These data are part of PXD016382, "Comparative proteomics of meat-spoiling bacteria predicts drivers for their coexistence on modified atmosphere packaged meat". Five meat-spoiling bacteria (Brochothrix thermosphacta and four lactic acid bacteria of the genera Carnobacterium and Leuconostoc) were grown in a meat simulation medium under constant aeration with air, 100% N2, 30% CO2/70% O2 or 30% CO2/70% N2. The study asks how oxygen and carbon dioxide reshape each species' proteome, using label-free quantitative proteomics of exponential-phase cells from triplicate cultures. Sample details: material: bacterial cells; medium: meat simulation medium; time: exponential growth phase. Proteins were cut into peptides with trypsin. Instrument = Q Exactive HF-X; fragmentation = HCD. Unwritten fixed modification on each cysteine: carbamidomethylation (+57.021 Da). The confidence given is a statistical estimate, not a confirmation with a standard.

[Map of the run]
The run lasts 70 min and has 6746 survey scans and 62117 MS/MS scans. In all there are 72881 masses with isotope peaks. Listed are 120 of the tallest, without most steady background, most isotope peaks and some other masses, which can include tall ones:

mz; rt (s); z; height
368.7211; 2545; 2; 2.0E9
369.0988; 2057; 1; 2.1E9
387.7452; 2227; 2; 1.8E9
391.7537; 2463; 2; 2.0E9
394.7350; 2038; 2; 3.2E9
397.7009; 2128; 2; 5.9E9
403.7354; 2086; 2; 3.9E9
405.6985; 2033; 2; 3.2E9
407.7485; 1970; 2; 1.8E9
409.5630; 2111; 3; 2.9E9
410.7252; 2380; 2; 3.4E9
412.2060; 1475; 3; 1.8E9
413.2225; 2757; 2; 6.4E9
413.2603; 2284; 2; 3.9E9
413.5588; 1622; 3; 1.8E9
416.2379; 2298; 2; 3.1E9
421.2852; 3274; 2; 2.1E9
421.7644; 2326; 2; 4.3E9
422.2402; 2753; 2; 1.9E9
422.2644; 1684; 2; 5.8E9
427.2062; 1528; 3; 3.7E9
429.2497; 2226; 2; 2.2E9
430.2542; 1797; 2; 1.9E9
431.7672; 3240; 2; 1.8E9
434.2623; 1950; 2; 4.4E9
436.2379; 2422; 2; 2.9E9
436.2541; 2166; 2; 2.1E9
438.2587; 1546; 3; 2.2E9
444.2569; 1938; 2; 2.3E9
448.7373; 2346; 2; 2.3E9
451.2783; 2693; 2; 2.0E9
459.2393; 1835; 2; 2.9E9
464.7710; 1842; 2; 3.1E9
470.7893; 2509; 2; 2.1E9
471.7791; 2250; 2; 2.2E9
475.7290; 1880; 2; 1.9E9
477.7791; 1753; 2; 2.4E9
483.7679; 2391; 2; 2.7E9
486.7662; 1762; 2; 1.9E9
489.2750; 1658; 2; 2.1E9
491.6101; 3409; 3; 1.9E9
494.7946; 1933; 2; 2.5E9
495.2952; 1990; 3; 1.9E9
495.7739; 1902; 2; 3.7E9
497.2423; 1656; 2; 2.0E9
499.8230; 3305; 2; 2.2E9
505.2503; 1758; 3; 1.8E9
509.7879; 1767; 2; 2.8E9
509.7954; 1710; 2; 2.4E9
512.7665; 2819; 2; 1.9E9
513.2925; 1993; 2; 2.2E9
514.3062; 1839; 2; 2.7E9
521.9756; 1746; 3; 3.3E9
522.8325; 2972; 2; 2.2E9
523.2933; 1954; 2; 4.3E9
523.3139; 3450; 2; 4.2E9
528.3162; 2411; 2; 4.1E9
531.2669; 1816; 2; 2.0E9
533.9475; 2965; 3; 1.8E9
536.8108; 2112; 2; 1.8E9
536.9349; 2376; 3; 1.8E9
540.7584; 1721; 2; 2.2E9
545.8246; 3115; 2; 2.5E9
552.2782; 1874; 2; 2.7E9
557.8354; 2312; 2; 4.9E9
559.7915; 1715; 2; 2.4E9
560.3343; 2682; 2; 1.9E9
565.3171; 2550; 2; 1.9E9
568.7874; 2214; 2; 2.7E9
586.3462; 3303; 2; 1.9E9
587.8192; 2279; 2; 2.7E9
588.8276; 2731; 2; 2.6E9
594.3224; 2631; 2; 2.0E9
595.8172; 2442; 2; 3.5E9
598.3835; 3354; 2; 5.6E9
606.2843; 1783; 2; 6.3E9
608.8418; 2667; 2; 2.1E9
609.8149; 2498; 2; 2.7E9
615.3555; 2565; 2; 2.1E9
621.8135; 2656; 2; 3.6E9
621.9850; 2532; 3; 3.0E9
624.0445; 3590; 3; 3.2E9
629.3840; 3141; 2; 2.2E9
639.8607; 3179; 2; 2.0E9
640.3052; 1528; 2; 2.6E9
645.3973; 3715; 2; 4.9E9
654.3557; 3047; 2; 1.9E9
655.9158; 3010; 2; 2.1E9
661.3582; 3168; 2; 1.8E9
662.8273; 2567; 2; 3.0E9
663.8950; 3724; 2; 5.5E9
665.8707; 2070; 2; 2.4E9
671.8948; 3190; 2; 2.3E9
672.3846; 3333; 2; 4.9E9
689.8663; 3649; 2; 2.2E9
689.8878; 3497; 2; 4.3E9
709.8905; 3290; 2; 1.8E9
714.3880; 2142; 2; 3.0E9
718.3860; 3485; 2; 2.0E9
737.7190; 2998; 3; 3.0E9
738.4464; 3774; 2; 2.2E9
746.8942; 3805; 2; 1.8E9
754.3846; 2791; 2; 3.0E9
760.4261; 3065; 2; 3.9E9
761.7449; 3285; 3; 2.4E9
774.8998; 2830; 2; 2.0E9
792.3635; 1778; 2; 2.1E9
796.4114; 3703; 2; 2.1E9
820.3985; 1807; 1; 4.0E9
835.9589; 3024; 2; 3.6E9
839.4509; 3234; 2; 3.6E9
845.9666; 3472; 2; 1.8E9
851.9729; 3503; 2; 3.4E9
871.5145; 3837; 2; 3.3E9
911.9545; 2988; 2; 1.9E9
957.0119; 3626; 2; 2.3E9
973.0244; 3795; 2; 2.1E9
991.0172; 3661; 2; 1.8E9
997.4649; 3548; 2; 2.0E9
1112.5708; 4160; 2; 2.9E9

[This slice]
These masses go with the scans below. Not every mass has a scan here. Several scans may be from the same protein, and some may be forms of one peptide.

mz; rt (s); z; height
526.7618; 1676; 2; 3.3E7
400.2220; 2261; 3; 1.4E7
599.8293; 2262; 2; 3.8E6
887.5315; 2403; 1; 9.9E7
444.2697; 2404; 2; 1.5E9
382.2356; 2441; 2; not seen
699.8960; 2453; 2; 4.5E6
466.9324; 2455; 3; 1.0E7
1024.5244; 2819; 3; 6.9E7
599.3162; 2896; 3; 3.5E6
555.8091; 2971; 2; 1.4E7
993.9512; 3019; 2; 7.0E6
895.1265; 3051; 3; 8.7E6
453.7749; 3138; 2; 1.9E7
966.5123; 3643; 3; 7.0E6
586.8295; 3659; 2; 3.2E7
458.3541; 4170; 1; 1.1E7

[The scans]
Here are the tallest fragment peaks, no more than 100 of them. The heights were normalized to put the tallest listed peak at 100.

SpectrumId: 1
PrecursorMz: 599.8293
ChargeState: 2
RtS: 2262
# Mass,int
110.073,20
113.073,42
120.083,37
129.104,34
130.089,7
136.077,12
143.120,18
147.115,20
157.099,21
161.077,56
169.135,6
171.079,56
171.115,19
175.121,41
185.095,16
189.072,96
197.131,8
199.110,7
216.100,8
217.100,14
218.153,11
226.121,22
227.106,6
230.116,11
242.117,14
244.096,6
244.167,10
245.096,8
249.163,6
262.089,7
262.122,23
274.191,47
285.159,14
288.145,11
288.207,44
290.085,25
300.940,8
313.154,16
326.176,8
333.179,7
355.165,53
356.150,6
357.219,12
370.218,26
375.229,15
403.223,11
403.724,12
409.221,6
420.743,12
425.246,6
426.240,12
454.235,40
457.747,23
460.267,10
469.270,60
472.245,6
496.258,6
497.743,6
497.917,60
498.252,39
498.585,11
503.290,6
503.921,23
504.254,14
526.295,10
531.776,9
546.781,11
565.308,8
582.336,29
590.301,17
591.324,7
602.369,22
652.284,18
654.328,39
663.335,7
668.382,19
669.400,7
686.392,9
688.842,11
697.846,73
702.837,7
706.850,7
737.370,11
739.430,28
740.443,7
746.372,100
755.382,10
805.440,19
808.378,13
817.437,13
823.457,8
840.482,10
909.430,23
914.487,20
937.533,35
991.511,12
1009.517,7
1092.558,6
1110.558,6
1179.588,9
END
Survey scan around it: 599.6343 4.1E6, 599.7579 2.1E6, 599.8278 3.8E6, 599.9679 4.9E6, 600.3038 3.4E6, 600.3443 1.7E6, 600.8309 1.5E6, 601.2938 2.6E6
Peak identities: 175.121 y1 +R; 288.207 y2 +I; 602.369 y5 +SIN; 739.430 y6 +H; 370.218 y6 2+; 840.482 y7 +T; 420.743 y7 2+; 937.533 y8 +P; 469.270 y8 2+; 526.295 y9 2+ +N; 262.122 b2 +FN; 823.457 y7-NH3; 460.267 y8-H2O 2+; 245.096 b2-NH3; 504.254 b9-NH3 2+; 313.154 int. NPT; 110.073 H immonium; 120.083 F immonium
Sequence: FNPTHSINIR
Assignment confidence: near certain
Other possibilities: none in contention
From: 1,2-diacylglycerol 3-glucosyltransferase (CKN69_08015, A0A7Z8CY99)

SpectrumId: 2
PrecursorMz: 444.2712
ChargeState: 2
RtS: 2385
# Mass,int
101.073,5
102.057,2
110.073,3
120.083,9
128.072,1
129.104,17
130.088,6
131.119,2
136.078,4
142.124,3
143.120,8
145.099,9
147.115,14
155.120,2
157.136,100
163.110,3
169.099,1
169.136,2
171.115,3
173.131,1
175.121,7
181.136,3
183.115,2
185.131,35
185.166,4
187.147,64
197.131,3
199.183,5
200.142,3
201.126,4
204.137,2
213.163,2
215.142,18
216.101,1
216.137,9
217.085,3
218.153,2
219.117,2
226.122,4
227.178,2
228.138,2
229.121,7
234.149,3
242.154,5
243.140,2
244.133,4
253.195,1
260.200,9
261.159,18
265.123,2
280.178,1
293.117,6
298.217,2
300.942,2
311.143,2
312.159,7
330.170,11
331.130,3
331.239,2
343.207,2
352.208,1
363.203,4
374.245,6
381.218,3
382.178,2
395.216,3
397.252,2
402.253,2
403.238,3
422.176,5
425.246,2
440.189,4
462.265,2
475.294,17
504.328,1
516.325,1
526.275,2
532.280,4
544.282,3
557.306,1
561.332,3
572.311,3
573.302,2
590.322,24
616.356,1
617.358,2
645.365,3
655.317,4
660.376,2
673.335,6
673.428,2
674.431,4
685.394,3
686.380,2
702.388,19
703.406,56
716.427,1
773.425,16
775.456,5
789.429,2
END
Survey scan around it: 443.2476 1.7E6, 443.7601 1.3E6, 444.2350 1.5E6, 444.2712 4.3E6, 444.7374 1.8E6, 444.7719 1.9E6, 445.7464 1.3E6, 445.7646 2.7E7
Peak identities: 147.115 y1 +K; 261.159 y2 +N; 374.245 y3 +L; 475.294 y4 +T; 590.322 y5 +D; 703.406 y6 +I; 352.208 y6 2+; 185.131 b2 +AI; 298.217 b3 +I; 129.104 y1-H2O; 130.088 y1-NH3; 244.133 y2-NH3; 572.311 y5-H2O; 685.394 y6-H2O; 686.380 y6-NH3; 157.136 a2; 187.147 int. TL-CO; 197.131 int. TL-H2O; 199.183 int. II-CO; 200.142 int. LN-CO; 201.126 int. ID-CO; 215.142 int. TL; 217.085 int. DT; 227.178 int. II; 228.138 int. LN; 229.121 int. ID; 312.159 int. IDT-H2O; 330.170 int. IDT
Sequence: AIIDTLNK
Assignment confidence: near certain
Other possibilities: none in contention
From: 1,2-diacylglycerol 3-glucosyltransferase (CKN69_08015, A0A7Z8CY99)

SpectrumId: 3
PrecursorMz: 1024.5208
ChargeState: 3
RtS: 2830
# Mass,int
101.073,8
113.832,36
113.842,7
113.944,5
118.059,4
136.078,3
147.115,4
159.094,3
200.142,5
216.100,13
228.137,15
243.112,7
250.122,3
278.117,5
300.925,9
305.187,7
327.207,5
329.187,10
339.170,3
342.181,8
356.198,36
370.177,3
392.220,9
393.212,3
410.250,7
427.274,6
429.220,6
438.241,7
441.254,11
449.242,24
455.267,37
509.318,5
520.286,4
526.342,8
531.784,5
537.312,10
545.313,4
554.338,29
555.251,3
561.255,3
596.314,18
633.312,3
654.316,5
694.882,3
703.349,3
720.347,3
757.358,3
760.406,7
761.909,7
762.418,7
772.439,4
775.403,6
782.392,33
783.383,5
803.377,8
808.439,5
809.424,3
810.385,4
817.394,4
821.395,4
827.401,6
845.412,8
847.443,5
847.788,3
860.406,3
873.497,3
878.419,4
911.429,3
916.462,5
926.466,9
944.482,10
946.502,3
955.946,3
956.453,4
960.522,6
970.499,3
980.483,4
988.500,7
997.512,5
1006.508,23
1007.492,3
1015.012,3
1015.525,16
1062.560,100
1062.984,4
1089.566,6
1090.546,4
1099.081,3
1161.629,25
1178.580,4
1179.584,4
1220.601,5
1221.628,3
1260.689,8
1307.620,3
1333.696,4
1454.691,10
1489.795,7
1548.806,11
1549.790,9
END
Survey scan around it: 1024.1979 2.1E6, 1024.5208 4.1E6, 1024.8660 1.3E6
Peak identities: no ion series assigned
Sequence: not identified

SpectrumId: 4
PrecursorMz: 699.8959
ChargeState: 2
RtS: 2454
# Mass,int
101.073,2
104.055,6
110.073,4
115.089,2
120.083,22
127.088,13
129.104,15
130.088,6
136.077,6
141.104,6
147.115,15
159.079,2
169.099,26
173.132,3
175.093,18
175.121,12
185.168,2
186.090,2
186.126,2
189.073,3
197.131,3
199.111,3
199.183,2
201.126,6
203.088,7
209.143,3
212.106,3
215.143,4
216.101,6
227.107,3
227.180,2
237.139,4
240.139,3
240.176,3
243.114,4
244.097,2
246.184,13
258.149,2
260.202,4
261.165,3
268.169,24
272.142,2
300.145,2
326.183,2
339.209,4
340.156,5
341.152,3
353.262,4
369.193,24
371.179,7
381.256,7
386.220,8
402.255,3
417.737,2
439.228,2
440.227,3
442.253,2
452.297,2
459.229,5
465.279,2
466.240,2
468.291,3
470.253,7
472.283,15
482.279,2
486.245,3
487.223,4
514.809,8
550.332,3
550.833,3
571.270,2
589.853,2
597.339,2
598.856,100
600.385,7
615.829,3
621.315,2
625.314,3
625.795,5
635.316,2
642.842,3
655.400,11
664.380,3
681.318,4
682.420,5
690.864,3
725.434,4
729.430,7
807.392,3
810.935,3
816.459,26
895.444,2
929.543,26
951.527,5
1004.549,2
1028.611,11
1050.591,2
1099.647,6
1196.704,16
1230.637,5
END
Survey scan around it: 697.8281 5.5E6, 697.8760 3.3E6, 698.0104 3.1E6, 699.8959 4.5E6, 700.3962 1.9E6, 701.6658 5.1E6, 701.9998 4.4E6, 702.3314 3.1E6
Peak identities: 147.115 y1 +K; 246.184 y2 +V; 472.283 y4 +PE; 600.385 y5 +K; 729.430 y6 +E; 816.459 y7 +S; 929.543 y8 +L; 465.279 y8 2+; 1028.611 y9 +V; 514.809 y9 2+; 1099.647 y10 +A; 550.332 y10 2+; 1196.704 y11 +P; 598.856 y11 2+; 664.380 y12 2+ +M; 203.088 b2 +AM; 300.145 b3 +P; 371.179 b4 +A; 470.253 b5 +V; 129.104 y1-H2O; 130.088 y1-NH3; 589.853 y11-H2O 2+; 175.093 a2; 442.253 a5; 141.104 int. PA-CO; 169.099 int. PA; 173.132 int. LS-CO; 199.111 int. PE-CO; 201.126 int. LS; 227.107 int. PE; 240.139 int. EK-H2O; 258.149 int. EK; 268.169 int. PAV; 381.256 int. PAVL; 468.291 int. PAVLS; 104.055 M immonium; 550.833 y10 2+ isotope
Sequence: AMPAVLSEKPEVK
Assignment confidence: near certain
Other possibilities: none in contention
From: 1,2-diacylglycerol 3-glucosyltransferase (CKN69_08015, A0A7Z8CY99)

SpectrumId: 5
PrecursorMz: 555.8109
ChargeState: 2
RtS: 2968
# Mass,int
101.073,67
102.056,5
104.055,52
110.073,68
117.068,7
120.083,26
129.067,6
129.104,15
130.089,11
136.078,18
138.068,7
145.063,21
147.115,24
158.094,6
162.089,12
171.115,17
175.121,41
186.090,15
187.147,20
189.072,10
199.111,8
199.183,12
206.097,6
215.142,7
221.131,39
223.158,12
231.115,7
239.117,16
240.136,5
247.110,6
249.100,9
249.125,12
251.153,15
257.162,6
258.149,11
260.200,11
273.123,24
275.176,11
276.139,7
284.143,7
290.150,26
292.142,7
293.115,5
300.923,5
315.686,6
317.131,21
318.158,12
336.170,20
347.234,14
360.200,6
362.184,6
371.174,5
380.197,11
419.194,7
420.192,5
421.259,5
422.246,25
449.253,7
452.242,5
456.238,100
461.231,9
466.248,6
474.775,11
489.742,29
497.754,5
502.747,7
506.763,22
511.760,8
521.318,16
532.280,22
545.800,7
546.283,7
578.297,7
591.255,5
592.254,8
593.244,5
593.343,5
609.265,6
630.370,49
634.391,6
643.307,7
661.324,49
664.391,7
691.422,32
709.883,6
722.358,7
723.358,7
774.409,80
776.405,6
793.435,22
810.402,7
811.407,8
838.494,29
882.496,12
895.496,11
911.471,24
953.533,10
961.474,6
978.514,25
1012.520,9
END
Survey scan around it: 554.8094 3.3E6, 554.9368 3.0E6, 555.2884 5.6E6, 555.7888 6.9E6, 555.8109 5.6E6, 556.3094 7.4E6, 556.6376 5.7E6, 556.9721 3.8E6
Peak identities: 147.115 y1 +K; 275.176 y2 +Q; 422.246 y3 +F; 521.318 y4 +V; 691.422 y6 +GL; 838.494 y7 +F; 145.063 b2 +SG; 273.123 b3 +Q; 420.192 b4 +F; 129.104 y1-H2O; 130.089 y1-NH3; 257.162 y2-H2O; 258.149 y2-NH3; 117.068 a2; 101.073 Q immonium; 120.083 F immonium
Sequence: SGQFGLVFQK
Assignment confidence: near certain
Other possibilities: none in contention
From: 1,2-diacylglycerol 3-glucosyltransferase (CKN69_08015, A0A7Z8CY99)

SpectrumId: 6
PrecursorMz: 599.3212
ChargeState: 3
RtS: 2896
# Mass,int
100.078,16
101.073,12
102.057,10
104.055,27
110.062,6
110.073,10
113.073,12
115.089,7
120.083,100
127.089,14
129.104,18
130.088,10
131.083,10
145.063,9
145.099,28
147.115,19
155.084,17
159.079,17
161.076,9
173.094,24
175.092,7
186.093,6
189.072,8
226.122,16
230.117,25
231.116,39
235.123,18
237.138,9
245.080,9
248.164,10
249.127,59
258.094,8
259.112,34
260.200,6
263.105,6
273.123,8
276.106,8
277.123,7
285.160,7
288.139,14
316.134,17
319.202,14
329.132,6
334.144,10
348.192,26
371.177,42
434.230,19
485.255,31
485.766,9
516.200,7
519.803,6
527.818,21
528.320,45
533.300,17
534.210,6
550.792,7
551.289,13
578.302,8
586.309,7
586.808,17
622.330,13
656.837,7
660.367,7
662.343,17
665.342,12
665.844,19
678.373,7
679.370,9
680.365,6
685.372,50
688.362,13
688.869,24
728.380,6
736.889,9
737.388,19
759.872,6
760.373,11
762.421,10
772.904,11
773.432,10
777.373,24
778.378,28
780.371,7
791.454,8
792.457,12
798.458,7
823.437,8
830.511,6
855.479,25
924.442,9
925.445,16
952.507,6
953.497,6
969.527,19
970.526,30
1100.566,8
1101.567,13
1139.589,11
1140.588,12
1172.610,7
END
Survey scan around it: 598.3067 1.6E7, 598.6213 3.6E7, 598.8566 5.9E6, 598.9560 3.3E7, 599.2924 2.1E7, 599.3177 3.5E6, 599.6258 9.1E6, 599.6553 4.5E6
Peak identities: 147.115 y1 +K; 660.367 y11 2+; 762.421 y13 2+ +FG; 145.063 b2 +SG; 273.123 b3 +Q; 129.104 y1-H2O; 130.088 y1-NH3; 680.365 y12-NH3 2+; 101.073 Q immonium; 102.057 E immonium; 120.083 F immonium
Sequence: SGQFGLVFQKDEELAK
Assignment confidence: toss-up
Other possibilities: none in contention
From: 1,2-diacylglycerol 3-glucosyltransferase (CKN69_08015, A0A7Z8CY99), if the peptide is right
Probable co-eluting peptide: EFGMSAAMNGISLHGGSK, charge 3, m/z 598.62; its peaks: 277.123 b2; 334.144 b3; 348.192 y4; 485.255 y5; 685.372 y7; 798.458 y8; 855.479 y9; 969.527 y10; 1100.566 y11

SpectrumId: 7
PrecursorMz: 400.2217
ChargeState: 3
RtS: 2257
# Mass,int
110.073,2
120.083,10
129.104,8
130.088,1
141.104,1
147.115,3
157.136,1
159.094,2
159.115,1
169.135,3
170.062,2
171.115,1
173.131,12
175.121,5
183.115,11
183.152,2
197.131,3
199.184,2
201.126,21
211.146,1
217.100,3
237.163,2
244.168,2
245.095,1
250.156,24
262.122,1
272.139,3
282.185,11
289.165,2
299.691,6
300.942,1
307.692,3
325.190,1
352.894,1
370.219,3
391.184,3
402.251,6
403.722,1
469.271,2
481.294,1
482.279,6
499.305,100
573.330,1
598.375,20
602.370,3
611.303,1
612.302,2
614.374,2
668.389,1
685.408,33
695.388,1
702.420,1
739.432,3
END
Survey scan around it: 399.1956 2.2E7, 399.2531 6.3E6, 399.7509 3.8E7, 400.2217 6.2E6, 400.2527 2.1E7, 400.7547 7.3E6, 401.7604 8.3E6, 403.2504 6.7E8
The same neutral mass as scan 1, at another charge and at about the same time. Shared peaks include scan 1's b2, y1, y5, y6, y6 2+ and y8 2+.
Peak identities: 175.121 y1 +R; 402.251 y3 +NI; 602.370 y5 +SI; 739.432 y6 +H; 370.219 y6 2+; 469.271 y8 2+ +PT; 262.122 b2 +FN; 245.095 b2-NH3; 110.073 H immonium; 120.083 F immonium
Sequence: FNPTHSINIR
Assignment confidence: very likely
Other possibilities: none in contention
From: 1,2-diacylglycerol 3-glucosyltransferase (CKN69_08015, A0A7Z8CY99)

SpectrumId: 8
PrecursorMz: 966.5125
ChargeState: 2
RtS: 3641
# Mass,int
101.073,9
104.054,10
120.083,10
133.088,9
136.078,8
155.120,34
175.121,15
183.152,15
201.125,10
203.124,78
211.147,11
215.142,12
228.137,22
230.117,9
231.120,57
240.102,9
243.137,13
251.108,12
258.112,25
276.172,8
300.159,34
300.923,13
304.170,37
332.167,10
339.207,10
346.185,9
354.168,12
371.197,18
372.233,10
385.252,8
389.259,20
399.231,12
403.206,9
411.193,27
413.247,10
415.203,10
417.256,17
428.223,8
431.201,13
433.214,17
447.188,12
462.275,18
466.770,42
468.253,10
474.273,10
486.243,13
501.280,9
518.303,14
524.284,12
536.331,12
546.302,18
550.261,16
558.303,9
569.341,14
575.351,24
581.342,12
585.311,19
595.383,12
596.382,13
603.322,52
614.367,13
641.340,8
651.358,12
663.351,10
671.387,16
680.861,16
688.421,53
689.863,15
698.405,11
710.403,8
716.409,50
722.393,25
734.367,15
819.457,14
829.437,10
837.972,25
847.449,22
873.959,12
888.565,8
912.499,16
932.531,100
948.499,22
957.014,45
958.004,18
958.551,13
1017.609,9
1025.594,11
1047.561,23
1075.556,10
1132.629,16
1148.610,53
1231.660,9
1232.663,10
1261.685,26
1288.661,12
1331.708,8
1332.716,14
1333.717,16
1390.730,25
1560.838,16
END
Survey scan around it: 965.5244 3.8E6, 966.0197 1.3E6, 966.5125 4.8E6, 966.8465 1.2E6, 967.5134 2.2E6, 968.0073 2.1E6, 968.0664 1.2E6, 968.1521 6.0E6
Peak identities: 175.121 y1 +R; 462.275 y4 +SLS; 888.565 y8; 1017.609 y9 +E; 1132.629 y10 +D; 1261.685 y11 +E; 1390.730 y12 +E; 1560.838 y14 +GL; 258.112 b2 +QE; 371.197 b3 +L; 428.223 b4 +G; 558.303 y10-NH3 2+; 240.102 b2-H2O; 354.168 b3-NH3; 411.193 b4-NH3; 524.284 b5-NH3; 101.073 a1; 230.117 a2; 957.014 prec-H2O 2+; 300.159 int. ELG; 413.247 int. ELGL
Sequence: QELGLEEDETVILSLSR picked at isotope +1
Assignment confidence: near certain
Other possibilities: none in contention
From: 1,2-diacylglycerol 3-glucosyltransferase (CKN69_08015, A0A7Z8CY99)

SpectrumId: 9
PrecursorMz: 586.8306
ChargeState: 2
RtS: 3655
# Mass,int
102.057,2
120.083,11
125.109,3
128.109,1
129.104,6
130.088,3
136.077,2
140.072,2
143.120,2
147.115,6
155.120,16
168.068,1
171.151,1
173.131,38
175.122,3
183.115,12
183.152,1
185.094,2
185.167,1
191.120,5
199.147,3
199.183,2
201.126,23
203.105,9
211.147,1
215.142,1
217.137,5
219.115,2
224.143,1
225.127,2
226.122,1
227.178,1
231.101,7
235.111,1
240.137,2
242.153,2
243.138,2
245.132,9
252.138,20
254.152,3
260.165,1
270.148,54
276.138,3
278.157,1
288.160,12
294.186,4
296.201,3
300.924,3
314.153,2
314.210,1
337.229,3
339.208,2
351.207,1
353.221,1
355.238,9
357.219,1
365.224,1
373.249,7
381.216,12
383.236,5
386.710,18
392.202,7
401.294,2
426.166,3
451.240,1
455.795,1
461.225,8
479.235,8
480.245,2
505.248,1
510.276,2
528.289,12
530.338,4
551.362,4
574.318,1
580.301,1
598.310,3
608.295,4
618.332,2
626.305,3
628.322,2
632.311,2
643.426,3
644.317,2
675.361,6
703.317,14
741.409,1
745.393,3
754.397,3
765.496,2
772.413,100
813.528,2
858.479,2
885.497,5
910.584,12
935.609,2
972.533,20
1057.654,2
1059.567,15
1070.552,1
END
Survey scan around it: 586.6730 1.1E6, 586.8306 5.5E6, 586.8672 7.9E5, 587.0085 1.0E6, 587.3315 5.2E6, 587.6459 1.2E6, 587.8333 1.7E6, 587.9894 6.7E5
Peak identities: 147.115 y1 +K; 294.186 y2 +F; 381.216 y3 +S; 528.289 y4 +F; 675.361 y5 +F; 772.413 y6 +P; 386.710 y6 2+; 885.497 y7 +I; 972.533 y8 +S; 1059.567 y9 +S; 201.126 b2 +LS; 288.160 b3 +S; 129.104 y1-H2O; 130.088 y1-NH3; 510.276 y4-H2O; 754.397 y6-H2O; 183.115 b2-H2O; 270.148 b3-H2O; 383.236 b4-H2O; 173.131 a2; 260.165 a3; 183.152 int. IP-CO; 211.147 int. IP; 217.137 int. PF-CO; 235.111 int. FS; 245.132 int. PF; 392.202 int. PFF; 479.235 int. PFFS; 626.305 int. PFFSF; 120.083 F immonium
Sequence: LSSIPFFSFK
Assignment confidence: near certain
Other possibilities: none in contention
From: a variant or close relative of 1,2-diacylglycerol 3-glucosyltransferase (CKN69_08015, A0A7Z8CY99)

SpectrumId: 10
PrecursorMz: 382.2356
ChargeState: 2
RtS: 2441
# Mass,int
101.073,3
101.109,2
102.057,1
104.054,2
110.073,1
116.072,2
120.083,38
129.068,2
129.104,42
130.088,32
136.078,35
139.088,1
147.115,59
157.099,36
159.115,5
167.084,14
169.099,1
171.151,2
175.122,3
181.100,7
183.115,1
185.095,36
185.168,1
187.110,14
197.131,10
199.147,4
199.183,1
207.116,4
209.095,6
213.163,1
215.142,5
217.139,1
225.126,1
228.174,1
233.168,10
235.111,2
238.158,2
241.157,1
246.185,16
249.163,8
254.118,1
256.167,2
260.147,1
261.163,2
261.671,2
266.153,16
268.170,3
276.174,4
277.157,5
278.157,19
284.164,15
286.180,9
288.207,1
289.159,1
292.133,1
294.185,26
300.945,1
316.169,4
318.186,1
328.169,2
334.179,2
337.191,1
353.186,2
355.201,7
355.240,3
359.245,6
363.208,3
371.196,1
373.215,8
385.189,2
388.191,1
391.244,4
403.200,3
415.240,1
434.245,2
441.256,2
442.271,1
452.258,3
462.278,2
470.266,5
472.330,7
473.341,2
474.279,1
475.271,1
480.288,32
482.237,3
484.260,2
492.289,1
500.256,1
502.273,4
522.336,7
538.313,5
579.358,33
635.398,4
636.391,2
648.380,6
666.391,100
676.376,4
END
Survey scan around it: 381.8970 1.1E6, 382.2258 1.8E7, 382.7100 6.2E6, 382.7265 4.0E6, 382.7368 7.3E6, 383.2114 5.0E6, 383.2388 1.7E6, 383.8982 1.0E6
Peak identities: 175.122 y1 +R; 288.207 y2 +L; 359.245 y3 +A; 472.330 y4 +L; 635.398 y5 +Y; 129.068 b2 +GA; 292.133 b3 +Y; 101.073 a2; 136.078 Y immonium
Sequence: GAYLALR
Assignment confidence: toss-up
Other possibilities: none in contention
From: 1,2-diacylglycerol 3-glucosyltransferase (CKN69_08015, A0A7Z8CY99), if the peptide is right

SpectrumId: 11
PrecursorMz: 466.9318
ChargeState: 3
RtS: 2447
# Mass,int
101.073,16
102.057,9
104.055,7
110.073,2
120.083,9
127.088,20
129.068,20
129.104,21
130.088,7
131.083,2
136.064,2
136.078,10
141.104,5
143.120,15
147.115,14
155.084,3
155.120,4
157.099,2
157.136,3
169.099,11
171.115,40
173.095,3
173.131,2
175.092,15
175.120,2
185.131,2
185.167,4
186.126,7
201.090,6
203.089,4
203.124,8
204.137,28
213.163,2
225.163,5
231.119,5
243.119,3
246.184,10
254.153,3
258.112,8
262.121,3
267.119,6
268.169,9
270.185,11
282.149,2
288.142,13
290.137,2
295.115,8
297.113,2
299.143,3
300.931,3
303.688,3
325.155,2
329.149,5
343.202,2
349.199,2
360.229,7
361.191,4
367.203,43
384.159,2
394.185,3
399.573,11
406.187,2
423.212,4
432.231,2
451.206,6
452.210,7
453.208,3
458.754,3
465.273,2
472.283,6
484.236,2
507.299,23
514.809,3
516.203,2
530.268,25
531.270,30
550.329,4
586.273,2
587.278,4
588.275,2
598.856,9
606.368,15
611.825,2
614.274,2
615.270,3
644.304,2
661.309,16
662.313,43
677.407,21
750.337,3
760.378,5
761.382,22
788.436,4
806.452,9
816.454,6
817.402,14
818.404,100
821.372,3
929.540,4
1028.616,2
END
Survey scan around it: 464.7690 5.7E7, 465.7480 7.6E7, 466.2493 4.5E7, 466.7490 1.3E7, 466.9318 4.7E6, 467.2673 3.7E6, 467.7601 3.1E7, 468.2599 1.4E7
Same neutral mass as scan 4, at another charge and at about the same time. The peaks in common include that scan's y4, y7, y8, y8 2+, y9, y9 2+, y10 2+ and y11 2+.
Peak identities: 147.115 y1 +K; 246.184 y2 +V; 472.283 y4 +PE; 816.454 y7 +SEK; 929.540 y8 +L; 465.273 y8 2+; 1028.616 y9 +V; 514.809 y9 2+; 550.329 y10 2+ +A; 598.856 y11 2+ +P; 399.573 y11 3+; 203.089 b2 +AM; 129.104 y1-H2O; 130.088 y1-NH3; 175.092 a2; 102.057 E immonium; 104.055 M immonium
Sequence: AMPAVLSEKPEVK
Assignment confidence: very likely
Other possibilities: none in contention
From: 1,2-diacylglycerol 3-glucosyltransferase (CKN69_08015, A0A7Z8CY99)
Probable co-eluting peptide: IGVMYYGK, charge 2, m/z 465.75; its peaks: 171.115 b2; 204.137 y2; 270.185 b3; 367.203 y3; 530.268 y4; 661.309 y5; 760.378 y6; 817.402 y7

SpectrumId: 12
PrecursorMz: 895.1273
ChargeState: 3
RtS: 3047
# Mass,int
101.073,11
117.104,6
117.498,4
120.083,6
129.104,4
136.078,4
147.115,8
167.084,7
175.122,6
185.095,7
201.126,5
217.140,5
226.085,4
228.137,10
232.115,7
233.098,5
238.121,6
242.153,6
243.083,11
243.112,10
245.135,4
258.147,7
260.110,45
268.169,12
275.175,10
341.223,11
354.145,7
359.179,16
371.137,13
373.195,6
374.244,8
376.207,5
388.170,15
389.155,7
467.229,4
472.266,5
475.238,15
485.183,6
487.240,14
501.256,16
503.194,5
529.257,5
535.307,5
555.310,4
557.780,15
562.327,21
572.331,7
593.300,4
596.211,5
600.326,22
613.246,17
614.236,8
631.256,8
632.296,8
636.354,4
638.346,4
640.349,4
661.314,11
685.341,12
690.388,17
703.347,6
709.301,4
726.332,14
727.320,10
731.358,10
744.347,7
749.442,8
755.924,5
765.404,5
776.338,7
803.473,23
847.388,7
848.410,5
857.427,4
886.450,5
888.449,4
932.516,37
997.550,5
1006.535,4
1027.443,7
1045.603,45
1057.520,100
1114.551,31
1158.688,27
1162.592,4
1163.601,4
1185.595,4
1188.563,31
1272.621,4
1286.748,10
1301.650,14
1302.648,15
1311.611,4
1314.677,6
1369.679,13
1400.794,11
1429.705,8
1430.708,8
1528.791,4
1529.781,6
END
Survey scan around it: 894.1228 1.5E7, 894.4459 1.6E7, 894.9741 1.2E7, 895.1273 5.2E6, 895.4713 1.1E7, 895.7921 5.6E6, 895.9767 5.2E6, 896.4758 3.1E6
Peak identities: 175.122 y1 +R; 888.449 y7; 1114.551 y9 +PE; 557.780 y9 2+; 1185.595 y10 +A; 593.300 y10 2+; 1272.621 y11 +S; 1369.679 y12 +P; 685.341 y12 2+; 535.307 b5; 636.354 b6 +T; 749.442 b7 +I; 997.550 b9 +FT; 600.326 b11 2+ +TT; 1314.677 b12 +D; 101.073 Q immonium; 120.083 F immonium
Sequence: LGHQVTIFTTTDPSAPEDEENIIR
Assignment confidence: near certain
Other possibilities: none in contention
From: 1,2-diacylglycerol 3-glucosyltransferase (CKN69_08015, A0A7Z8CY99)
Probable co-eluting peptide: EMQNQLLELQSTVQK, charge 2, m/z 894.98; its peaks: 147.115 y1; 275.175 y2; 374.244 y3; 389.155 b3; 503.194 b4; 562.327 y5; 631.256 b5; 690.388 y6; 744.347 b6; 803.473 y7; 857.427 b7; 932.516 y8; 1045.603 y9; 1158.688 y10; 1286.748 y11; 1400.794 y12

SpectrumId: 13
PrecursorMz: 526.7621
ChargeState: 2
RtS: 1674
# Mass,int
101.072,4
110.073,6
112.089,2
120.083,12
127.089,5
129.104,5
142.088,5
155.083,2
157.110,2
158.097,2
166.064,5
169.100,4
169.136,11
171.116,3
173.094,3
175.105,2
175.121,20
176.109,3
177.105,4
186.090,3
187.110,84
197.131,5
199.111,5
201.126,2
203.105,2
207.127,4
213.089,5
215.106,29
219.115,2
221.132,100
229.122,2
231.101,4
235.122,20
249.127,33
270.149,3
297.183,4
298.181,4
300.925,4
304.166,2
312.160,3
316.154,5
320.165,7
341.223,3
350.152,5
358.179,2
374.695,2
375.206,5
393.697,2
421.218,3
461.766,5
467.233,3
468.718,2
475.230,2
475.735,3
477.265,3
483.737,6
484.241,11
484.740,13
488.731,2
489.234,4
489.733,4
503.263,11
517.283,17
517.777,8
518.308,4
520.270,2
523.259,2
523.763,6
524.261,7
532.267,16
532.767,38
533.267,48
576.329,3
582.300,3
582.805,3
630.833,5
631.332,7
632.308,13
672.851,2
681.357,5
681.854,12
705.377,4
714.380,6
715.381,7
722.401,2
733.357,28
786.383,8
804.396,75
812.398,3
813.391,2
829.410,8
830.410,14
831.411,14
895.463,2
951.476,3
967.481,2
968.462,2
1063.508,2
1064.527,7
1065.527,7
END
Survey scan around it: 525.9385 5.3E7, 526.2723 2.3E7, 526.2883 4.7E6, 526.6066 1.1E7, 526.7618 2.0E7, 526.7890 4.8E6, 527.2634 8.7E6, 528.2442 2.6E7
Peak identities: 175.121 y1 +R; 304.166 y2 +E; 375.206 y3 +A; 503.263 y4 +Q; 632.308 y5 +E; 733.357 y6 +T; 804.396 y7 +A; 249.127 b2 +TF; 320.165 b3 +A; 421.218 b4 +T; 157.110 y1-H2O; 158.097 y1-NH3; 358.179 y3-NH3; 786.383 y7-H2O; 393.697 y7-H2O 2+; 467.233 y8-H2O 2+; 221.132 a2; 101.072 Q immonium; 112.089 R-NH3 immonium; 120.083 F immonium
Sequence: TFATEQAER
Assignment confidence: near certain
Other possibilities: none in contention
From: 1,2-diacylglycerol 3-glucosyltransferase (CKN69_08015, A0A7Z8CY99)

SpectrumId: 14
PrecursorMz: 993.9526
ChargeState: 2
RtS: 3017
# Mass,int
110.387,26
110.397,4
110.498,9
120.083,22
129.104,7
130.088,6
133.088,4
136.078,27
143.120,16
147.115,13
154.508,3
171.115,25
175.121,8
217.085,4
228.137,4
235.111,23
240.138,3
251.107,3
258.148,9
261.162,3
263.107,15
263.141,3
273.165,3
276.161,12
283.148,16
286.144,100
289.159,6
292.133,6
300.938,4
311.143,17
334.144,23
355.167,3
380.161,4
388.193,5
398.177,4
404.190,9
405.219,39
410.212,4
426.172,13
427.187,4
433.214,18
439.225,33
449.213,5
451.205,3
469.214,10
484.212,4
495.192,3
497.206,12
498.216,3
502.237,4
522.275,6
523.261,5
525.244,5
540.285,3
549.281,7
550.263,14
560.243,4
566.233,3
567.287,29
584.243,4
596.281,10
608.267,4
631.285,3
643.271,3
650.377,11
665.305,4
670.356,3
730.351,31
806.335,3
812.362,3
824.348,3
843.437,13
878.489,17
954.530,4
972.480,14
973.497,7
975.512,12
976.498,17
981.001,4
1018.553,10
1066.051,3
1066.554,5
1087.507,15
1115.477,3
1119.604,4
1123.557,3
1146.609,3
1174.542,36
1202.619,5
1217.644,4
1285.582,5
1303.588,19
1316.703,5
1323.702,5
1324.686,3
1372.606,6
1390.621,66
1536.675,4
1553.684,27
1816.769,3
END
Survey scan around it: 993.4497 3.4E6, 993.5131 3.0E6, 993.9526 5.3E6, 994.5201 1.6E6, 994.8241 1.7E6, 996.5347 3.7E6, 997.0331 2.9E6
Peak identities: 147.115 y1 +K; 276.161 y2 +E; 439.225 y3 +Y; 567.287 y4 +Q; 730.351 y5 +Y; 843.437 y6 +L; 972.480 y7 +E; 1087.507 y8 +D; 1174.542 y9 +S; 1303.588 y10 +E; 1390.621 y11 +S; 1553.684 y12 +Y; 171.115 b2 +VA; 286.144 b3 +D; 433.214 b4 +F; 596.281 b5 +Y; 812.362 b7 +SE; 129.104 y1-H2O; 130.088 y1-NH3; 550.263 y4-NH3; 1285.582 y10-H2O; 1372.606 y11-H2O; 665.305 b6-H2O; 143.120 a2; 258.148 a3; 405.219 a4; 217.085 int. SE; 235.111 int. DF-CO; 251.107 int. YS; 263.107 int. DF; 283.148 int. FY-CO; 292.133 int. YQ; 311.143 int. FY; 334.144 int. ADF; 398.177 int. FYS; 426.172 int. DFY; 584.243 int. YQYE; 120.083 F immonium; 136.078 Y immonium
Sequence: VADFYSESDELYQYEK picked at isotope +1
Assignment confidence: near certain
Other possibilities: none in contention
From: 1,2-diacylglycerol 3-glucosyltransferase (CKN69_08015, A0A7Z8CY99)

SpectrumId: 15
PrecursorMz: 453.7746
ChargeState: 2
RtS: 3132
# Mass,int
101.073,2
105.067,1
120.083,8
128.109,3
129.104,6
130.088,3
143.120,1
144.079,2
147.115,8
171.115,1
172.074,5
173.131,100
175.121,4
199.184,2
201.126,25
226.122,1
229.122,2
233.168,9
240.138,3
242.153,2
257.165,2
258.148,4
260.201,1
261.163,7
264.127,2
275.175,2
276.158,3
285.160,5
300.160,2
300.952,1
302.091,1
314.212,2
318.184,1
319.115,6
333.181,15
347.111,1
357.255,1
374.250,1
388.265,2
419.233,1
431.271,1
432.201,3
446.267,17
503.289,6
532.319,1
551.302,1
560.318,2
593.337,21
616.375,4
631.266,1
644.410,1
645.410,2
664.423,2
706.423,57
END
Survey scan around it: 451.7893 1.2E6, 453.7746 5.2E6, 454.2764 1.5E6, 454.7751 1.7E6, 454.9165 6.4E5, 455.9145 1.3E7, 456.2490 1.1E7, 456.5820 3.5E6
Peak identities: 147.115 y1 +K; 276.158 y2 +E; 333.181 y3 +G; 446.267 y4 +L; 593.337 y5 +F; 706.423 y6 +L; 201.126 b2 +SI; 314.212 b3 +L; 129.104 y1-H2O; 130.088 y1-NH3; 258.148 y2-H2O; 173.131 a2; 143.120 int. LG-CO; 171.115 int. LG; 233.168 int. LF-CO; 261.163 int. LF; 300.160 int. LGE; 318.184 int. FLG; 374.250 int. ILF; 431.271 int. LFLG; 120.083 F immonium
Sequence: SILFLGEK
Assignment confidence: near certain
Other possibilities: none in contention
From: 1,2-diacylglycerol 3-glucosyltransferase (CKN69_08015, A0A7Z8CY99)

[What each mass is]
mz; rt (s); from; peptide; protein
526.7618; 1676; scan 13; TFATEQAER; 1,2-diacylglycerol 3-glucosyltransferase (A0A7Z8CY99)
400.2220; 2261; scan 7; FNPTHSINIR; 1,2-diacylglycerol 3-glucosyltransferase (A0A7Z8CY99)
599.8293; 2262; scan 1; FNPTHSINIR; 1,2-diacylglycerol 3-glucosyltransferase (A0A7Z8CY99)
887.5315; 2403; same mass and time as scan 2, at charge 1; AIIDTLNK; 1,2-diacylglycerol 3-glucosyltransferase (A0A7Z8CY99)
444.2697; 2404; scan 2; AIIDTLNK; 1,2-diacylglycerol 3-glucosyltransferase (A0A7Z8CY99)
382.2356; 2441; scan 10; GAYLALR (only a guess); 1,2-diacylglycerol 3-glucosyltransferase (A0A7Z8CY99), if the peptide is right
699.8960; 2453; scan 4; AMPAVLSEKPEVK; 1,2-diacylglycerol 3-glucosyltransferase (A0A7Z8CY99)
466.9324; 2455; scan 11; AMPAVLSEKPEVK; 1,2-diacylglycerol 3-glucosyltransferase (A0A7Z8CY99)
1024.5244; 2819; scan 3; not assigned; -
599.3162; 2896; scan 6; SGQFGLVFQKDEELAK (only a guess); 1,2-diacylglycerol 3-glucosyltransferase (A0A7Z8CY99), if the peptide is right
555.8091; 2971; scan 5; SGQFGLVFQK; 1,2-diacylglycerol 3-glucosyltransferase (A0A7Z8CY99)
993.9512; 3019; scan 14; VADFYSESDELYQYEK picked at isotope +1; 1,2-diacylglycerol 3-glucosyltransferase (A0A7Z8CY99)
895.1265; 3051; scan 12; LGHQVTIFTTTDPSAPEDEENIIR; 1,2-diacylglycerol 3-glucosyltransferase (A0A7Z8CY99)
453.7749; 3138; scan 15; SILFLGEK; 1,2-diacylglycerol 3-glucosyltransferase (A0A7Z8CY99)
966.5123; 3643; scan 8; QELGLEEDETVILSLSR picked at isotope +1; 1,2-diacylglycerol 3-glucosyltransferase (A0A7Z8CY99)
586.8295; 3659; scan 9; LSSIPFFSFK; a variant or close relative of 1,2-diacylglycerol 3-glucosyltransferase (A0A7Z8CY99)
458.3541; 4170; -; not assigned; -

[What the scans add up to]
- Scans 1, 2, 4, 5, 7, 8, 9, 11, 12, 13, 14 and 15: 10 peptides of 1,2-diacylglycerol 3-glucosyltransferase (CKN69_08015, A0A7Z8CY99) or of its close relatives. Scans 6 and 10 may belong here too.